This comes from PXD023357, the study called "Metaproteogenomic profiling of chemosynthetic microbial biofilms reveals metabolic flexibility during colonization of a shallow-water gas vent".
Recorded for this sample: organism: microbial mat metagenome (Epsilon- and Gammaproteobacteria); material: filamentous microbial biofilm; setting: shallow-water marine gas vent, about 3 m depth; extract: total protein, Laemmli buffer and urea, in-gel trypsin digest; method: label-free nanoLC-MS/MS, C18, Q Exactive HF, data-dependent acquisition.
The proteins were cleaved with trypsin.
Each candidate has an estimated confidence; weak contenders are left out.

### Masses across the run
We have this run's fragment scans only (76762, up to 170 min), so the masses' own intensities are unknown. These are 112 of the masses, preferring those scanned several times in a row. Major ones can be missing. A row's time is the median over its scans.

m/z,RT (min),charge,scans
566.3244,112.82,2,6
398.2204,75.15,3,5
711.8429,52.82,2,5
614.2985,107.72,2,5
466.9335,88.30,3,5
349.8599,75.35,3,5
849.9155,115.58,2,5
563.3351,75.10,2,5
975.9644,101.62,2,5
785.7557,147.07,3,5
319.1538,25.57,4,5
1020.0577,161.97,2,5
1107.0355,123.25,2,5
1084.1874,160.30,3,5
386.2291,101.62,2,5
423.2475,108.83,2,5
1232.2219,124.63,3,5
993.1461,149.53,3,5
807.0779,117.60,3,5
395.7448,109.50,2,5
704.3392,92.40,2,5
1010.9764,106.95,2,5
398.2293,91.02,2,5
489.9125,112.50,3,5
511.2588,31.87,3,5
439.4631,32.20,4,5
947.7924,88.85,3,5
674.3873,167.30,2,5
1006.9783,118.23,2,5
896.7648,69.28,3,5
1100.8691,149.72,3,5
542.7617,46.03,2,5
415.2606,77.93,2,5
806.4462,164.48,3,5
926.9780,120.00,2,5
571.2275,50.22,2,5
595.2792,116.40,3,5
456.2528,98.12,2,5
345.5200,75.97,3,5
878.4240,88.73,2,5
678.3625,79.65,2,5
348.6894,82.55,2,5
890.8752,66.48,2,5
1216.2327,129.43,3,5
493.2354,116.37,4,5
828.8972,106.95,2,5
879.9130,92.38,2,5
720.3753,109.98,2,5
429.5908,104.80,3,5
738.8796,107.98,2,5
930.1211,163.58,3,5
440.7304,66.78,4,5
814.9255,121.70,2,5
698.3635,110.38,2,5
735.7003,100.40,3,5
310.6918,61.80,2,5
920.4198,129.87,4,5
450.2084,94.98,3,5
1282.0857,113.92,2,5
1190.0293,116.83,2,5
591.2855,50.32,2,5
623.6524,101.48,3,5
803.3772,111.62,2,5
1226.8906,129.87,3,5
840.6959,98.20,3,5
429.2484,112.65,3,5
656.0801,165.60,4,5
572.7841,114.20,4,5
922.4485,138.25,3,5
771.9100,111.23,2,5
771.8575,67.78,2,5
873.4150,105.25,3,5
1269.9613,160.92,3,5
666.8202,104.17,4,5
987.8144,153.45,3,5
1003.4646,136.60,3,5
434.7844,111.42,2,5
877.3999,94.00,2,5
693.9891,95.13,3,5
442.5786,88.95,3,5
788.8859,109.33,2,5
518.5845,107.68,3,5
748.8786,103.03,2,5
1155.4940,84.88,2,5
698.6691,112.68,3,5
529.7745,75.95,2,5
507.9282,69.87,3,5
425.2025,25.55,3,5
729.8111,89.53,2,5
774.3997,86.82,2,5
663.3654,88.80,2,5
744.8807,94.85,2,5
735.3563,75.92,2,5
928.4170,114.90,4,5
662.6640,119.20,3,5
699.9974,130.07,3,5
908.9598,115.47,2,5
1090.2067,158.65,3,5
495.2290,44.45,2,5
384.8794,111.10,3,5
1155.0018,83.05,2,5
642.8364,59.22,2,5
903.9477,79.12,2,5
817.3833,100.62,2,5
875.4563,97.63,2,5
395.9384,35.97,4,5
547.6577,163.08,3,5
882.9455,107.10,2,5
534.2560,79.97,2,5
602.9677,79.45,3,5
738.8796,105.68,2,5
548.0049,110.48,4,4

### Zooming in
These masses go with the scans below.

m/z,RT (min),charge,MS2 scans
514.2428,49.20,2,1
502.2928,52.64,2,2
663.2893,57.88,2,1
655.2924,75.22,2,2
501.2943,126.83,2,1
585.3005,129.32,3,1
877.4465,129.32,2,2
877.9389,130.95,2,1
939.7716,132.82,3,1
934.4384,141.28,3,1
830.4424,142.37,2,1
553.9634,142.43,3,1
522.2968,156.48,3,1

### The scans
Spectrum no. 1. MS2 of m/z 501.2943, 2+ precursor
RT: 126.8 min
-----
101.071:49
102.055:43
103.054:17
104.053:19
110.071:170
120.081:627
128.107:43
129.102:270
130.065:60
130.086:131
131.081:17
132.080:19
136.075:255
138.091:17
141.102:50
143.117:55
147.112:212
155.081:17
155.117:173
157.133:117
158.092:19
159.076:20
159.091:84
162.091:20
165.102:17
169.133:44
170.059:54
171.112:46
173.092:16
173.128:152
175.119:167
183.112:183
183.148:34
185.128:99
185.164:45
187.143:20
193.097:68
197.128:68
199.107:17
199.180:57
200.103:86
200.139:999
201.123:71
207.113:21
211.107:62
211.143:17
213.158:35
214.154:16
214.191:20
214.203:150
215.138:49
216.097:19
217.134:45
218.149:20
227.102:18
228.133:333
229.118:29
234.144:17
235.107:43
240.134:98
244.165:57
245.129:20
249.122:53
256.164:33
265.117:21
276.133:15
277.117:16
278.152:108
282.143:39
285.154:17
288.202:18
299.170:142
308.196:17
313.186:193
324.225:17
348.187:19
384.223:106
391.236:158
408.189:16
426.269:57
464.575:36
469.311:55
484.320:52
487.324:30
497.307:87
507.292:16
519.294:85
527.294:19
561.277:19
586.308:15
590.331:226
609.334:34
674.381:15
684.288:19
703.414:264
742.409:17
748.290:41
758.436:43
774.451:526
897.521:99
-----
First choice: NLALAQLMK (confidence 99%)
Ions assigned: 101.071 imm. Q; 104.053 imm. M; 129.102 y1-H2O; 130.086 y1-NH3; 147.112 y1; 200.139 a2; 211.107 b2-NH3; 228.133 b2; 256.164 internal-ALA; 278.152 y2; 282.143 b3-NH3; 299.170 b3; 313.186 internal-LAQ; 384.223 internal-ALAQ; 391.236 y3; 426.269 internal-LAQL; 519.294 y4; 590.331 y5; 703.414 y6; 774.451 y7

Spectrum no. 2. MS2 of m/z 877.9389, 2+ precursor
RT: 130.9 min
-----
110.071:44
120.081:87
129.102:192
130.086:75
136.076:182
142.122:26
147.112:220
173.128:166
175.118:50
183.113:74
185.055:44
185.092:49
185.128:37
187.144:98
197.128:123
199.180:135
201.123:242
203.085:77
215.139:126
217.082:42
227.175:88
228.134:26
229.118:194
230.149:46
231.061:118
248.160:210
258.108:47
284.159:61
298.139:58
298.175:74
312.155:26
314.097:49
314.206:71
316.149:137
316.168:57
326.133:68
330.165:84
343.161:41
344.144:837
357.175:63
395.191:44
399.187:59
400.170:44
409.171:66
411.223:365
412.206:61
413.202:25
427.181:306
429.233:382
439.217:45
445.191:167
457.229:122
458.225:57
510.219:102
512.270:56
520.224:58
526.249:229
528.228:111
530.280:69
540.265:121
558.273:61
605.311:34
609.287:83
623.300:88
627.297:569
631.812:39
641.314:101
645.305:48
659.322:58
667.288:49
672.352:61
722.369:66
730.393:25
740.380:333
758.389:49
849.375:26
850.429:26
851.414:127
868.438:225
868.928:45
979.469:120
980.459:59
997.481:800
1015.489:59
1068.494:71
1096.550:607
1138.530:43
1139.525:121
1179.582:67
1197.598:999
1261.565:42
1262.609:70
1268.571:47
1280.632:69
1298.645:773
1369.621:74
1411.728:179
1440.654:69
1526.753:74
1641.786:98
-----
First choice: LN[Deamidated]DLTTVEQITDYTK (confidence 99%)
Ions assigned: 129.102 y1-H2O; 130.086 y1-NH3; 136.076 imm. Y; 147.112 y1; 187.144 internal-LT-CO; 197.128 internal-LT-H2O; 201.123 a2; 215.139 internal-LT; 217.082 internal-TD; 229.118 b2; 230.149 y2-H2O; 231.061 internal-N[Deamidated]D; 248.160 y2; 258.108 internal-EQ; 312.155 internal-DLT-H2O; 316.149 a3; 326.133 b3-H2O; 330.165 internal-DLT; 344.144 b3; 357.175 internal-VEQ; 411.223 y3; 429.233 a4; 439.217 b4-H2O; 445.191 internal-N[Deamidated]DLT; 457.229 b4; 458.225 internal-TVEQ; 526.249 y4; 530.280 a5; 540.265 b5-H2O; 558.273 b5; 609.287 y5-H2O; 627.297 y5; 641.314 b6-H2O; 659.322 b6; 722.369 y6-H2O; 730.393 a7; 740.380 y6; 758.389 b7; 850.429 y7-H2O; 851.414 y7-NH3; 868.438 y7; 868.928 precursor-H2O++; 979.469 y8-H2O; 980.459 y8-NH3; 997.481 y8; 1015.489 b9; 1096.550 y9; 1179.582 y10-H2O; 1197.598 y10; 1280.632 y11-H2O; 1298.645 y11; 1411.728 y12; 1526.753 y13; 1641.786 y14

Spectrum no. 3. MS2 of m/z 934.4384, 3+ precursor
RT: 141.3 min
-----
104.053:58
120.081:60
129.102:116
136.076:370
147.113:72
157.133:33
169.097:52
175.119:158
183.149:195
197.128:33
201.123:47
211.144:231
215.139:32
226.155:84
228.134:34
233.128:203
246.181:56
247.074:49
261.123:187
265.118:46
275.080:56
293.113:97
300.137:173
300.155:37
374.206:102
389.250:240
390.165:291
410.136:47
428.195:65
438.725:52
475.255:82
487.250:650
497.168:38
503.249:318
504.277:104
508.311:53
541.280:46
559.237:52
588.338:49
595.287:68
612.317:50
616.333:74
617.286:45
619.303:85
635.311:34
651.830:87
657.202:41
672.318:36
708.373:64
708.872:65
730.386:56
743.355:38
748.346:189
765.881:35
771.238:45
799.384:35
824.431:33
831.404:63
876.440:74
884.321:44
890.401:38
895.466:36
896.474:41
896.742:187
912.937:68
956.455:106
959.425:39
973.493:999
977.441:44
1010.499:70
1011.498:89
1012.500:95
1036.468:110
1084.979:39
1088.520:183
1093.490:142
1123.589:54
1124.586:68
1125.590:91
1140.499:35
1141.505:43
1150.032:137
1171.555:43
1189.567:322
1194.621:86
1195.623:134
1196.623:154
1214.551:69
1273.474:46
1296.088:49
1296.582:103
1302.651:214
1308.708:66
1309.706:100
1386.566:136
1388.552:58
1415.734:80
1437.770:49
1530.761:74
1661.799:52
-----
First choice: LPYELNC[Carbamidomethyl]SYMDILTDPKEDDTLR (confidence 99%)
Ions assigned: 104.053 imm. M; 136.076 imm. Y; 175.119 y1; 183.149 a2; 197.128 internal-LT-H2O; 211.144 b2; 215.139 internal-LT; 226.155 internal-PK; 228.134 internal-LN; 233.128 internal-PY-CO; 247.074 internal-MD; 261.123 internal-PY; 265.118 internal-YE-CO; 275.080 internal-NC[Carbamidomethyl]; 293.113 internal-YE; 374.206 b3; 389.250 y3; 390.165 internal-PYE; 410.136 internal-YMD; 438.725 y7++; 475.255 a4; 487.250 y8++; 497.168 internal-SYMD; 503.249 b4; 504.277 y4; 588.338 a5; 595.287 y10++; 616.333 b5; 619.303 y5; 651.830 y11++; 708.373 y12++; 708.872 y12++ isotope; 748.346 y6; 765.881 y13++; 831.404 y14++; 876.440 y7; 890.401 b7; 896.742 y22+++; 912.937 y15++; 956.455 y16++; 959.425 b8-H2O; 973.493 y8; 977.441 b8; 1036.468 y17++; 1084.979 y18-NH3++; 1088.520 y9; 1093.490 y18++; 1140.499 b9; 1141.505 b9 isotope; 1150.032 y19++; 1171.555 y10-H2O; 1189.567 y10; 1214.551 y20++; 1296.088 y21++; 1296.582 y21++ isotope; 1302.651 y11; 1386.566 b11; 1415.734 y12; 1530.761 y13; 1661.799 y14

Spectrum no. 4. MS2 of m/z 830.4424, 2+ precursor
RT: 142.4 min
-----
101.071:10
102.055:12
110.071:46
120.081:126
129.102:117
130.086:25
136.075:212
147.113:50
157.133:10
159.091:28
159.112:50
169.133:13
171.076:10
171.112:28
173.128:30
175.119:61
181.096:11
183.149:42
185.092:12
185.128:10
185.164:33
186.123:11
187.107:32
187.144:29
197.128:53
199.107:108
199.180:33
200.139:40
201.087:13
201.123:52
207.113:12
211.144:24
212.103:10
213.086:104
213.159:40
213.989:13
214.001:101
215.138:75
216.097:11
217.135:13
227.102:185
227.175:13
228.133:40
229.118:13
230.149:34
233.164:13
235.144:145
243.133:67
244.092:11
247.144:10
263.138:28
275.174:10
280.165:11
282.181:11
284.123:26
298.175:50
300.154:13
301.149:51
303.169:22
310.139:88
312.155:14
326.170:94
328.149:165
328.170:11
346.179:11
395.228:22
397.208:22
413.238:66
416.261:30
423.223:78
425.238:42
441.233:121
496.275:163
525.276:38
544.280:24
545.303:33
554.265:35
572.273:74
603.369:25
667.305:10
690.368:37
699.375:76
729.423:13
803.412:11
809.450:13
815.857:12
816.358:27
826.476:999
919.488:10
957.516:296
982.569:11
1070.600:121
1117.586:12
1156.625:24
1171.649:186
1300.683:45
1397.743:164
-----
First choice: YVPETLMPALEQLR (confidence 99%)
Ions assigned: 101.071 imm. Q; 102.055 imm. E; 136.075 imm. Y; 157.133 internal-AL-CO; 169.133 internal-VP-CO; 175.119 y1; 185.128 internal-AL; 187.144 internal-TL-CO; 197.128 internal-VP; 199.107 internal-PE-CO; 215.138 internal-TL; 227.102 internal-PE; 235.144 a2; 243.133 internal-LE; 263.138 b2; 282.181 internal-PAL; 310.139 internal-PET-H2O; 326.170 internal-VPE; 328.149 internal-PET; 328.170 internal-TLM-H2O; 346.179 internal-TLM; 416.261 y3; 441.233 internal-PETL; 545.303 y4; 572.273 b5-H2O; 690.368 y12-H2O++; 699.375 y12++; 729.423 y6; 809.450 y7-NH3; 826.476 y7; 957.516 y8; 1070.600 y9; 1171.649 y10; 1300.683 y11; 1397.743 y12

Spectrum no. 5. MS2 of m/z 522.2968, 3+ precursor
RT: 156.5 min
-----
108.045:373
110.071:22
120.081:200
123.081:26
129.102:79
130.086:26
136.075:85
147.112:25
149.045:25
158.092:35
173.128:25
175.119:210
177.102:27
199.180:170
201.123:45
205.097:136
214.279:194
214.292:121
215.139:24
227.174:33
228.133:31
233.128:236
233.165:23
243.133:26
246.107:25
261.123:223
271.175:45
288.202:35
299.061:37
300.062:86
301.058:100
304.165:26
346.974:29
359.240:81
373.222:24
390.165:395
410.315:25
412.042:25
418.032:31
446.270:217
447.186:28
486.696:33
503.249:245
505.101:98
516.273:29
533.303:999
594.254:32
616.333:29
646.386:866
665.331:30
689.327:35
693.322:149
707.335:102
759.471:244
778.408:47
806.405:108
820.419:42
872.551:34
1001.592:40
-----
First choice: FGVPYELIISSALR (confidence 99%)
Ions assigned: 120.081 imm. F; 136.075 imm. Y; 158.092 y1-NH3; 173.128 internal-IS-CO; 175.119 y1; 177.102 a2; 199.180 internal-LI-CO; 201.123 internal-IS; 205.097 b2; 215.139 internal-EL-CO; 227.174 internal-LI; 233.128 internal-PY-CO; 243.133 internal-EL; 246.107 internal-SSA; 261.123 internal-PY; 271.175 y2-NH3; 288.202 y2; 304.165 b3; 359.240 y3; 390.165 internal-PYE; 446.270 y4; 503.249 internal-PYEL; 516.273 y5-NH3; 533.303 y5; 616.333 internal-PYELI; 646.386 y6; 665.331 a6; 693.322 b6; 759.471 y7; 778.408 a7; 806.405 b7; 872.551 y8; 1001.592 y9

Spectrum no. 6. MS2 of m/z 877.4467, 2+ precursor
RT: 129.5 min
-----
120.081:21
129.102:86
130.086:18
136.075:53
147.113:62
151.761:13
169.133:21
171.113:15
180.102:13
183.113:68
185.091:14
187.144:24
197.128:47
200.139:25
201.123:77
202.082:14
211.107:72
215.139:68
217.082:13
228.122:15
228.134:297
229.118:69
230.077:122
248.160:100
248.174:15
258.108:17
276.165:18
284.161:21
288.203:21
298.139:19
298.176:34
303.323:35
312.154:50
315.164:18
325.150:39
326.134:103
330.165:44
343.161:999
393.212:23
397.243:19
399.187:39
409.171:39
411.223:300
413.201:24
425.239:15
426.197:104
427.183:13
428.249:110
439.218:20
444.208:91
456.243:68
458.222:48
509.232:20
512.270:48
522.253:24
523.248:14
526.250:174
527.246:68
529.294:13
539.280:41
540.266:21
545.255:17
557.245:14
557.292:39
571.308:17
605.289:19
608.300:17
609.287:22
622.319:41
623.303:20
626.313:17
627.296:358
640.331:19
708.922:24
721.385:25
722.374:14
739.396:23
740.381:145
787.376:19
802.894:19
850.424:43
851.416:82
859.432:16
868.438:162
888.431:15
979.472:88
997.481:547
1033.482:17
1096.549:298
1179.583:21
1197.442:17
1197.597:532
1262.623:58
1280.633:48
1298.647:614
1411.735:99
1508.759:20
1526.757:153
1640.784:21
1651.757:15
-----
Compared with scan 2, the neutral mass is about 0.98 Da lighter. Recurring here: that scan's y6, y7, y8, y9, y10, y11, y12 and y13. Moved by the same mass: that scan's b2 to 228.134, b3 to 343.161, b4 to 456.243, b5 to 557.292, y14 to 1640.784.
First choice: LNDLTTVEQITDYTK (confidence 99%)
Ions assigned: 129.102 y1-H2O; 130.086 y1-NH3; 136.075 imm. Y; 147.113 y1; 183.113 internal-TV-H2O; 187.144 internal-LT-CO; 197.128 internal-LT-H2O; 200.139 a2; 201.123 internal-TV; 202.082 internal-ND-CO; 211.107 b2-NH3; 215.139 internal-LT; 217.082 internal-TD; 228.134 b2; 229.118 internal-DL; 230.077 internal-ND; 248.160 y2; 258.108 internal-EQ; 312.154 internal-DLT-H2O; 315.164 a3; 325.150 b3-H2O; 326.134 b3-NH3; 330.165 internal-DLT; 343.161 b3; 393.212 y3-H2O; 411.223 y3; 428.249 a4; 439.218 b4-NH3; 444.208 internal-NDLT; 456.243 b4; 458.222 internal-TVEQ; 526.250 y4; 529.294 a5; 539.280 b5-H2O; 540.266 b5-NH3; 557.292 b5; 609.287 y5-H2O; 627.296 y5; 640.331 b6-H2O; 722.374 y6-H2O; 739.396 b7-H2O; 740.381 y6; 850.424 y7-H2O; 851.416 y7-NH3; 868.438 y7; 979.472 y8-H2O; 997.481 y8; 1096.549 y9; 1179.583 y10-H2O; 1197.597 y10; 1280.633 y11-H2O; 1298.647 y11; 1411.735 y12; 1526.757 y13; 1640.784 y14

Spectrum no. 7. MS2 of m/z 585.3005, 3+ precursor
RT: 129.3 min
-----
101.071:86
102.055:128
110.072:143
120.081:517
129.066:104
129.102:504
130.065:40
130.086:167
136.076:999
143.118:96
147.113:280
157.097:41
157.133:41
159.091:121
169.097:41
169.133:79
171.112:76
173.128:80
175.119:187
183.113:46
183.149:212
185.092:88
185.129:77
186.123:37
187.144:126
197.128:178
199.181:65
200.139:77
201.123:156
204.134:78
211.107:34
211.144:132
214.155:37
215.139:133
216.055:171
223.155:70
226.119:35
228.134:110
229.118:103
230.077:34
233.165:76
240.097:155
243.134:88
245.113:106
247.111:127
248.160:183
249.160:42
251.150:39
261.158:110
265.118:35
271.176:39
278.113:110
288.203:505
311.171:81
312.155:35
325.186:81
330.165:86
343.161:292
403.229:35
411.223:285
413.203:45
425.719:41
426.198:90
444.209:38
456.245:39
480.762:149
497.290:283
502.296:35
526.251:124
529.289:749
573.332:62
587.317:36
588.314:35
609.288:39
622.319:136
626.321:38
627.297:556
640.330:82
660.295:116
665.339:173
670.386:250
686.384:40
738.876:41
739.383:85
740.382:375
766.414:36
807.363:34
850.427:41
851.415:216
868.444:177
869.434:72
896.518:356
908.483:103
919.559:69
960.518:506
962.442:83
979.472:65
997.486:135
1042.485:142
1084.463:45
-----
Same neutral mass as scan 6, at another charge and at about the same time. Shared peaks include scan 6's y1, y2, y3, y4, y5, y6, y7 and y8.
First choice: LNDLTTVEQITDYTK (confidence 99%)
Ions assigned: 101.071 imm. Q; 102.055 imm. E; 129.102 y1-H2O; 130.086 y1-NH3; 136.076 imm. Y; 147.113 y1; 200.139 a2; 211.107 b2-NH3; 228.134 b2; 248.160 y2; 312.155 internal-DLT-H2O; 330.165 internal-DLT; 343.161 b3; 411.223 y3; 425.719 y7-H2O++; 444.209 internal-NDLT; 456.245 b4; 526.251 y4; 609.288 y5-H2O; 627.297 y5; 640.330 b6-H2O; 740.382 y6; 850.427 y7-H2O; 851.415 y7-NH3; 868.444 y7; 979.472 y8-H2O; 997.486 y8

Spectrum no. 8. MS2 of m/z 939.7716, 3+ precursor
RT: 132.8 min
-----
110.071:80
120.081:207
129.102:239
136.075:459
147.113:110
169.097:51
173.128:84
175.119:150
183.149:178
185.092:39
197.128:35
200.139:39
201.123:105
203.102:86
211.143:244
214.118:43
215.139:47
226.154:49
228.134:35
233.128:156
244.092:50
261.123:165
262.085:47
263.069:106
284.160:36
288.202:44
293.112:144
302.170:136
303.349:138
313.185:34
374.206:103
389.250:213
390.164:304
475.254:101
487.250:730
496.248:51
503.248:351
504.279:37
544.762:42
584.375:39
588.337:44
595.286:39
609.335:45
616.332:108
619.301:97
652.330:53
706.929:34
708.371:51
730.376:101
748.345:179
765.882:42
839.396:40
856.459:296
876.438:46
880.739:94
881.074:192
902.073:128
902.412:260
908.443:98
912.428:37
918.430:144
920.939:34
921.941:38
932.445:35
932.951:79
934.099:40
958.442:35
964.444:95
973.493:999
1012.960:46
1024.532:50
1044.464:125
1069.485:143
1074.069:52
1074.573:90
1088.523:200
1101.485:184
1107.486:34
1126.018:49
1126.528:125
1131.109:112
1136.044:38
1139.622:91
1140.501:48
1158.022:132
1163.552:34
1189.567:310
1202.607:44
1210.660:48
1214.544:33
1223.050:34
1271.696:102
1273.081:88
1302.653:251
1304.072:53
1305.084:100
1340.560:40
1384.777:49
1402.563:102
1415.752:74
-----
Against scan 3, this peptide measures about 16.00 Da heavier. The peaks in common include scan 3's y8, y8++, y9, y10, y10++, y11, y12++ and y13++. Moved by the same mass, divided by the ion's charge: that scan's b11 to 1402.563, y14++ to 839.396, y15++ to 920.939, y16++ to 964.444, y17++ to 1044.464.
First choice: LPYELNC[Carbamidomethyl]SYM[Oxidation]DILTDPKEDDTLR (confidence 99%)
Ions assigned: 136.075 imm. Y; 175.119 y1; 183.149 a2; 197.128 internal-LT-H2O; 200.139 internal-LN-CO; 211.143 b2; 215.139 internal-LT; 226.154 internal-PK; 228.134 internal-LN; 233.128 internal-PY-CO; 261.123 internal-PY; 263.069 internal-M[Oxidation]D; 288.202 y2; 293.112 internal-YE; 374.206 b3; 389.250 y3; 390.164 internal-PYE; 475.254 a4; 487.250 y8++; 503.248 b4; 504.279 y4; 544.762 y9++; 588.337 a5; 595.286 y10++; 616.332 b5; 619.301 y5; 708.371 y12++; 730.376 b6; 748.345 y6; 765.882 y13++; 839.396 y14++; 876.438 y7; 902.073 y22+++; 902.412 y22+++ isotope; 912.428 y15-NH3++; 918.430 precursor-CH4SO+++; 920.939 y15++; 932.445 y16-CH4SO++; 934.099 precursor-NH3+++; 964.444 y16++; 973.493 y8; 1044.464 y17++; 1069.485 y18-CH4SO++; 1088.523 y9; 1101.485 y18++; 1140.501 b9; 1158.022 y19++; 1189.567 y10; 1302.653 y11; 1304.072 y21++; 1402.563 b11

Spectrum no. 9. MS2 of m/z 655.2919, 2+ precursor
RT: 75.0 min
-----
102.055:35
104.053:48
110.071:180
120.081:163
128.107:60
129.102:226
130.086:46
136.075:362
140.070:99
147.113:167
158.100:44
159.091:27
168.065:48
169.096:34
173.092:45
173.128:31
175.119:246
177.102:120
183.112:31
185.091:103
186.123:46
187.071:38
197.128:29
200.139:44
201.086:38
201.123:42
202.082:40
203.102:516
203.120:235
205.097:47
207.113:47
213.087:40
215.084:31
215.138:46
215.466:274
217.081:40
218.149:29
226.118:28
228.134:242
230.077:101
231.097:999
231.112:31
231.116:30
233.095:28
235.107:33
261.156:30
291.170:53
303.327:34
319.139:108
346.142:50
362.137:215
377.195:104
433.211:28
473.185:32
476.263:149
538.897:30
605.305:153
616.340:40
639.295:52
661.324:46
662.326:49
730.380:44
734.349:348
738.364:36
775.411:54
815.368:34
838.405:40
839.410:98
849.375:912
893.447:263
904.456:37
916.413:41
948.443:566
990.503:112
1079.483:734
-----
First choice: TEMVDEEVAMR (confidence 99%)
Ions assigned: 102.055 imm. E; 104.053 imm. M; 175.119 y1; 203.102 a2; 203.120 internal-MV-CO; 213.087 b2-H2O; 231.097 b2; 231.116 internal-MV; 346.142 internal-MVD; 362.137 b3; 377.195 y3; 473.185 internal-VDEE; 476.263 y4; 605.305 y5; 734.349 y6; 849.375 y7; 948.443 y8; 1079.483 y9

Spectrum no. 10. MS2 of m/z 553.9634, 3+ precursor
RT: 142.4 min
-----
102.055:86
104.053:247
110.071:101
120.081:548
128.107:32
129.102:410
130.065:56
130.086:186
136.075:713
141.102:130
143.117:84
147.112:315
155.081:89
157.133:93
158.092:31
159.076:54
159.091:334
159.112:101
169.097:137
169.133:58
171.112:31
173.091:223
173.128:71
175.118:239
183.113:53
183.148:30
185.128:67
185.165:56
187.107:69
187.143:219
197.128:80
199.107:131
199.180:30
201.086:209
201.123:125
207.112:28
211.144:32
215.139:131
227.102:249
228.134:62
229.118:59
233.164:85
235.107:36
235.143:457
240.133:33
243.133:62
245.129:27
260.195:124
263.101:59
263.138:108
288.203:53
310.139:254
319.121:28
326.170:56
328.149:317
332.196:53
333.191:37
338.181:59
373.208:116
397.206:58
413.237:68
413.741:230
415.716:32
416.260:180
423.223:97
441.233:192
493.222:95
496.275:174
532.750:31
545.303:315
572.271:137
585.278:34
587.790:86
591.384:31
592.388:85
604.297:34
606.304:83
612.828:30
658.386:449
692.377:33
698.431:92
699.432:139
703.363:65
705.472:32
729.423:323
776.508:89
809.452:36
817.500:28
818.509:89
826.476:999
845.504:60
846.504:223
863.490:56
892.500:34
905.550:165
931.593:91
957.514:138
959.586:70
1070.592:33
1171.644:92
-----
The same neutral mass as scan 4, at another charge and at about the same time. The peaks in common include that scan's y1, y3, y4, y6, y7, y8, y9 and y10.
First choice: YVPETLMPALEQLR (confidence 99%)
Ions assigned: 102.055 imm. E; 104.053 imm. M; 136.075 imm. Y; 158.092 y1-NH3; 175.118 y1; 235.143 a2; 245.129 b2-H2O; 263.138 b2; 288.203 y2; 310.139 internal-PET-H2O; 326.170 internal-VPE; 328.149 internal-PET; 332.196 a3; 413.741 y7++; 416.260 y3; 441.233 internal-PETL; 545.303 y4; 572.271 b5-H2O; 658.386 y5; 703.363 b6; 729.423 y6; 809.452 y7-NH3; 826.476 y7; 957.514 y8; 1070.592 y9; 1171.644 y10

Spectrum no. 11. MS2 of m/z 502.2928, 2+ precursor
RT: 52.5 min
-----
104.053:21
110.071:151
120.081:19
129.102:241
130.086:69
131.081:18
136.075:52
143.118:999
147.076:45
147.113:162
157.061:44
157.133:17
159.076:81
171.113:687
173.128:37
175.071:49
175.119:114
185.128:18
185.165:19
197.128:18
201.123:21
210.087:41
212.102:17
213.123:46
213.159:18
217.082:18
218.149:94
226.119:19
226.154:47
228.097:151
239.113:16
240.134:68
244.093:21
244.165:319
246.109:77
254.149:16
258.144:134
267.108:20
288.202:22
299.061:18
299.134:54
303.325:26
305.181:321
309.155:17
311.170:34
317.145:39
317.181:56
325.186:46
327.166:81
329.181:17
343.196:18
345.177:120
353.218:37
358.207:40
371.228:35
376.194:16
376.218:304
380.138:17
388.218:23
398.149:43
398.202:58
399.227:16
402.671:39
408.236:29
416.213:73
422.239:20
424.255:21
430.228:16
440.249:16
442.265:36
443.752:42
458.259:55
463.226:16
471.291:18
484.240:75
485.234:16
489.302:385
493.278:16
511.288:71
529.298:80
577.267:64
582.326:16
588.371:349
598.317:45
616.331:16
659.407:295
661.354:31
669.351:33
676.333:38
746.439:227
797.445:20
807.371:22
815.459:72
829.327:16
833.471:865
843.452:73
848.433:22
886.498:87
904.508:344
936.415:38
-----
First choice: VASSAVLASAK (confidence 99%)
Ions assigned: 129.102 y1-H2O; 130.086 y1-NH3; 131.081 internal-AS-CO; 143.118 a2; 147.076 internal-SS-CO; 147.113 y1; 157.061 internal-SS-H2O; 157.133 internal-LA-CO; 159.076 internal-AS; 171.113 b2; 175.071 internal-SS; 185.128 internal-LA; 185.165 internal-VL-CO; 201.123 y2-NH3; 213.159 internal-VL; 218.149 y2; 228.097 internal-ASS-H2O; 240.134 b3-H2O; 246.109 internal-ASS; 258.144 b3; 305.181 y3; 317.145 internal-ASSA; 317.181 a4; 327.166 b4-H2O; 343.196 internal-LASA; 345.177 b4; 358.207 y4-H2O; 371.228 internal-SAVL; 376.218 y4; 388.218 a5; 398.202 b5-H2O; 408.236 y9-H2O++; 416.213 b5; 443.752 y10-H2O++; 471.291 y5-H2O; 489.302 y5; 588.371 y6; 659.407 y7; 746.439 y8; 815.459 y9-H2O; 833.471 y9; 886.498 y10-H2O; 904.508 y10
Likely interfering peptide: GIMEHEMVNSSNR/3 at m/z 501.89, with 175.119 y1; 376.194 y3; 463.226 y4; 577.267 y5; 676.333 y6; 807.371 y7; 936.415 y8

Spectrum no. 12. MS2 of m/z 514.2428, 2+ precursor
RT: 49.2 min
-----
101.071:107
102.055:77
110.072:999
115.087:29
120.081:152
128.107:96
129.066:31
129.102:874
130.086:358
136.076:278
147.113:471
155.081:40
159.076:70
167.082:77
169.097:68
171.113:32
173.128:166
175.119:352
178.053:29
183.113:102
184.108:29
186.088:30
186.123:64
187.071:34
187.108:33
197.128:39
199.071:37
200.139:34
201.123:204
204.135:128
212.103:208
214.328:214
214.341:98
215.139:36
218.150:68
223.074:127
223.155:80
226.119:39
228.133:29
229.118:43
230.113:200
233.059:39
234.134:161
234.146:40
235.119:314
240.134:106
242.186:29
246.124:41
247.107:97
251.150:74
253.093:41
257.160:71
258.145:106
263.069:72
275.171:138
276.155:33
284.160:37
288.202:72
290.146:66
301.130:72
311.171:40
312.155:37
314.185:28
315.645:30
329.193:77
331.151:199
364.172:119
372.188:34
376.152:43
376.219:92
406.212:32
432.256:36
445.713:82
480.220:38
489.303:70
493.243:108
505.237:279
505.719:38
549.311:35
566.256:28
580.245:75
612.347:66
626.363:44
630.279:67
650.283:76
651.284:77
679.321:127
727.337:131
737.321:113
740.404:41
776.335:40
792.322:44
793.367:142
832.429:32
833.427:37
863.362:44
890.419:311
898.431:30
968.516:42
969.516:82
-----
First choice: HPNWSMGAK (confidence 99%)
Ions assigned: 110.072 imm. H; 129.102 y1-H2O; 130.086 y1-NH3; 147.113 y1; 200.139 y2-H2O; 201.123 y2-NH3; 218.150 y2; 235.119 b2; 257.160 y3-H2O; 258.145 y3-NH3; 275.171 y3; 331.151 b3-H2O; 406.212 y4; 445.713 y8++; 493.243 y5; 505.237 precursor-H2O++; 679.321 y6; 776.335 y7-NH3; 792.322 b7-H2O; 793.367 y7; 863.362 b8-H2O; 890.419 y8

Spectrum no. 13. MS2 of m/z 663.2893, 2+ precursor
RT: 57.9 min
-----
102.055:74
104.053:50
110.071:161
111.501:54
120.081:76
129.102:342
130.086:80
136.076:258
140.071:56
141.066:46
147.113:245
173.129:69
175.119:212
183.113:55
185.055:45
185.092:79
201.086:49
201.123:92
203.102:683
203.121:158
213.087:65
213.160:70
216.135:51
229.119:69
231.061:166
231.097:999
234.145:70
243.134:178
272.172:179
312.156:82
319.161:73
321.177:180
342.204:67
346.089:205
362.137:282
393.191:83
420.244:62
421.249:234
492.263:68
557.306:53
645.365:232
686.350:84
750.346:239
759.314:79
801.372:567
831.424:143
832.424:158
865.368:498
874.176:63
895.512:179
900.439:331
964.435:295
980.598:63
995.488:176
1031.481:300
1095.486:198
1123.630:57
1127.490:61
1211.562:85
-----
Compared with scan 9, the neutral mass is about 15.99 Da heavier. Recurring here: that scan's b2, b3 and y1. Shifted by that mass: that scan's y3 to 393.191, y4 to 492.263, y6 to 750.346, y7 to 865.368, y8 to 964.435.
First choice: TEMVDEEVAM[Oxidation]R (confidence 99%)
Ions assigned: 102.055 imm. E; 104.053 imm. M; 175.119 y1; 203.102 a2; 213.087 b2-H2O; 231.097 b2; 362.137 b3; 393.191 y3; 492.263 y4; 557.306 y5-CH4SO; 686.350 y6-CH4SO; 750.346 y6; 801.372 y7-CH4SO; 865.368 y7; 900.439 y8-CH4SO; 964.435 y8; 1031.481 y9-CH4SO; 1095.486 y9

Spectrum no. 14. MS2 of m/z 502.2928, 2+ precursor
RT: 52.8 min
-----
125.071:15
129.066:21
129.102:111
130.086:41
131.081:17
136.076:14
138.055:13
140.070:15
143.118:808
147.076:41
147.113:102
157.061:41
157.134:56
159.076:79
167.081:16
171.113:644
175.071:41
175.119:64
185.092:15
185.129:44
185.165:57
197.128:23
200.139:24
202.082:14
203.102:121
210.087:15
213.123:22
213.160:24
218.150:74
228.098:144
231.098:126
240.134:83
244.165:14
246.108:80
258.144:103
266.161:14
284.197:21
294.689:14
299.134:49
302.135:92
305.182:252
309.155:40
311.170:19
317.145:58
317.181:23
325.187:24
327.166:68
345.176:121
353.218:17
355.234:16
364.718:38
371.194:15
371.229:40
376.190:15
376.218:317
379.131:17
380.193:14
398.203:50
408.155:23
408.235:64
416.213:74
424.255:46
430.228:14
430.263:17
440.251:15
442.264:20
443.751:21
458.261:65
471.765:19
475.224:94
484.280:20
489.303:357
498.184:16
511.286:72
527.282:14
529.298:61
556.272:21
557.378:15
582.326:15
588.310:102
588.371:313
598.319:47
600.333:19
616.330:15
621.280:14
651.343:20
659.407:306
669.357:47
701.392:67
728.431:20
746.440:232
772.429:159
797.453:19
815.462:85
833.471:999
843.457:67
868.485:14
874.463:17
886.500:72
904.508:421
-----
Same precursor as scan 11 and at about the same time. The peaks in common include scan 11's y3, y4, y5, y6, y7, y8, y9 and y10.
First choice: VASSAVLASAK (confidence 99%)
Ions assigned: 129.102 y1-H2O; 130.086 y1-NH3; 131.081 internal-AS-CO; 143.118 a2; 147.076 internal-SS-CO; 147.113 y1; 157.061 internal-SS-H2O; 157.134 internal-LA-CO; 159.076 internal-AS; 171.113 b2; 175.071 internal-SS; 185.129 internal-LA; 185.165 internal-VL-CO; 200.139 y2-H2O; 213.160 internal-VL; 218.150 y2; 228.098 internal-ASS-H2O; 240.134 b3-H2O; 246.108 internal-ASS; 258.144 b3; 284.197 internal-AVL; 294.689 y6++; 305.182 y3; 317.145 internal-ASSA; 317.181 a4; 327.166 b4-H2O; 345.176 b4; 355.234 internal-AVLA; 364.718 y8-H2O++; 371.229 internal-SAVL; 376.218 y4; 398.203 b5-H2O; 408.235 y9-H2O++; 416.213 b5; 443.751 y10-H2O++; 489.303 y5; 588.371 y6; 659.407 y7; 728.431 y8-H2O; 746.440 y8; 815.462 y9-H2O; 833.471 y9; 886.500 y10-H2O; 904.508 y10

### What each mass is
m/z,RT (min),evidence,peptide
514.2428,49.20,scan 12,HPNWSMGAK
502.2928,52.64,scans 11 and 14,VASSAVLASAK
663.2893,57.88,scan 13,TEMVDEEVAM[Oxidation]R
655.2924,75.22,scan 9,TEMVDEEVAMR
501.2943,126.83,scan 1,NLALAQLMK
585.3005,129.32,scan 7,LNDLTTVEQITDYTK
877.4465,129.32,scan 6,LNDLTTVEQITDYTK
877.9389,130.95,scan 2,LN[Deamidated]DLTTVEQITDYTK
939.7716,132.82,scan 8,LPYELNC[Carbamidomethyl]SYM[Oxidation]DILTDPKEDDTLR
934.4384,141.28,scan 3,LPYELNC[Carbamidomethyl]SYMDILTDPKEDDTLR
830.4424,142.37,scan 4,YVPETLMPALEQLR
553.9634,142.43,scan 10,YVPETLMPALEQLR
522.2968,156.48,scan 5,FGVPYELIISSALR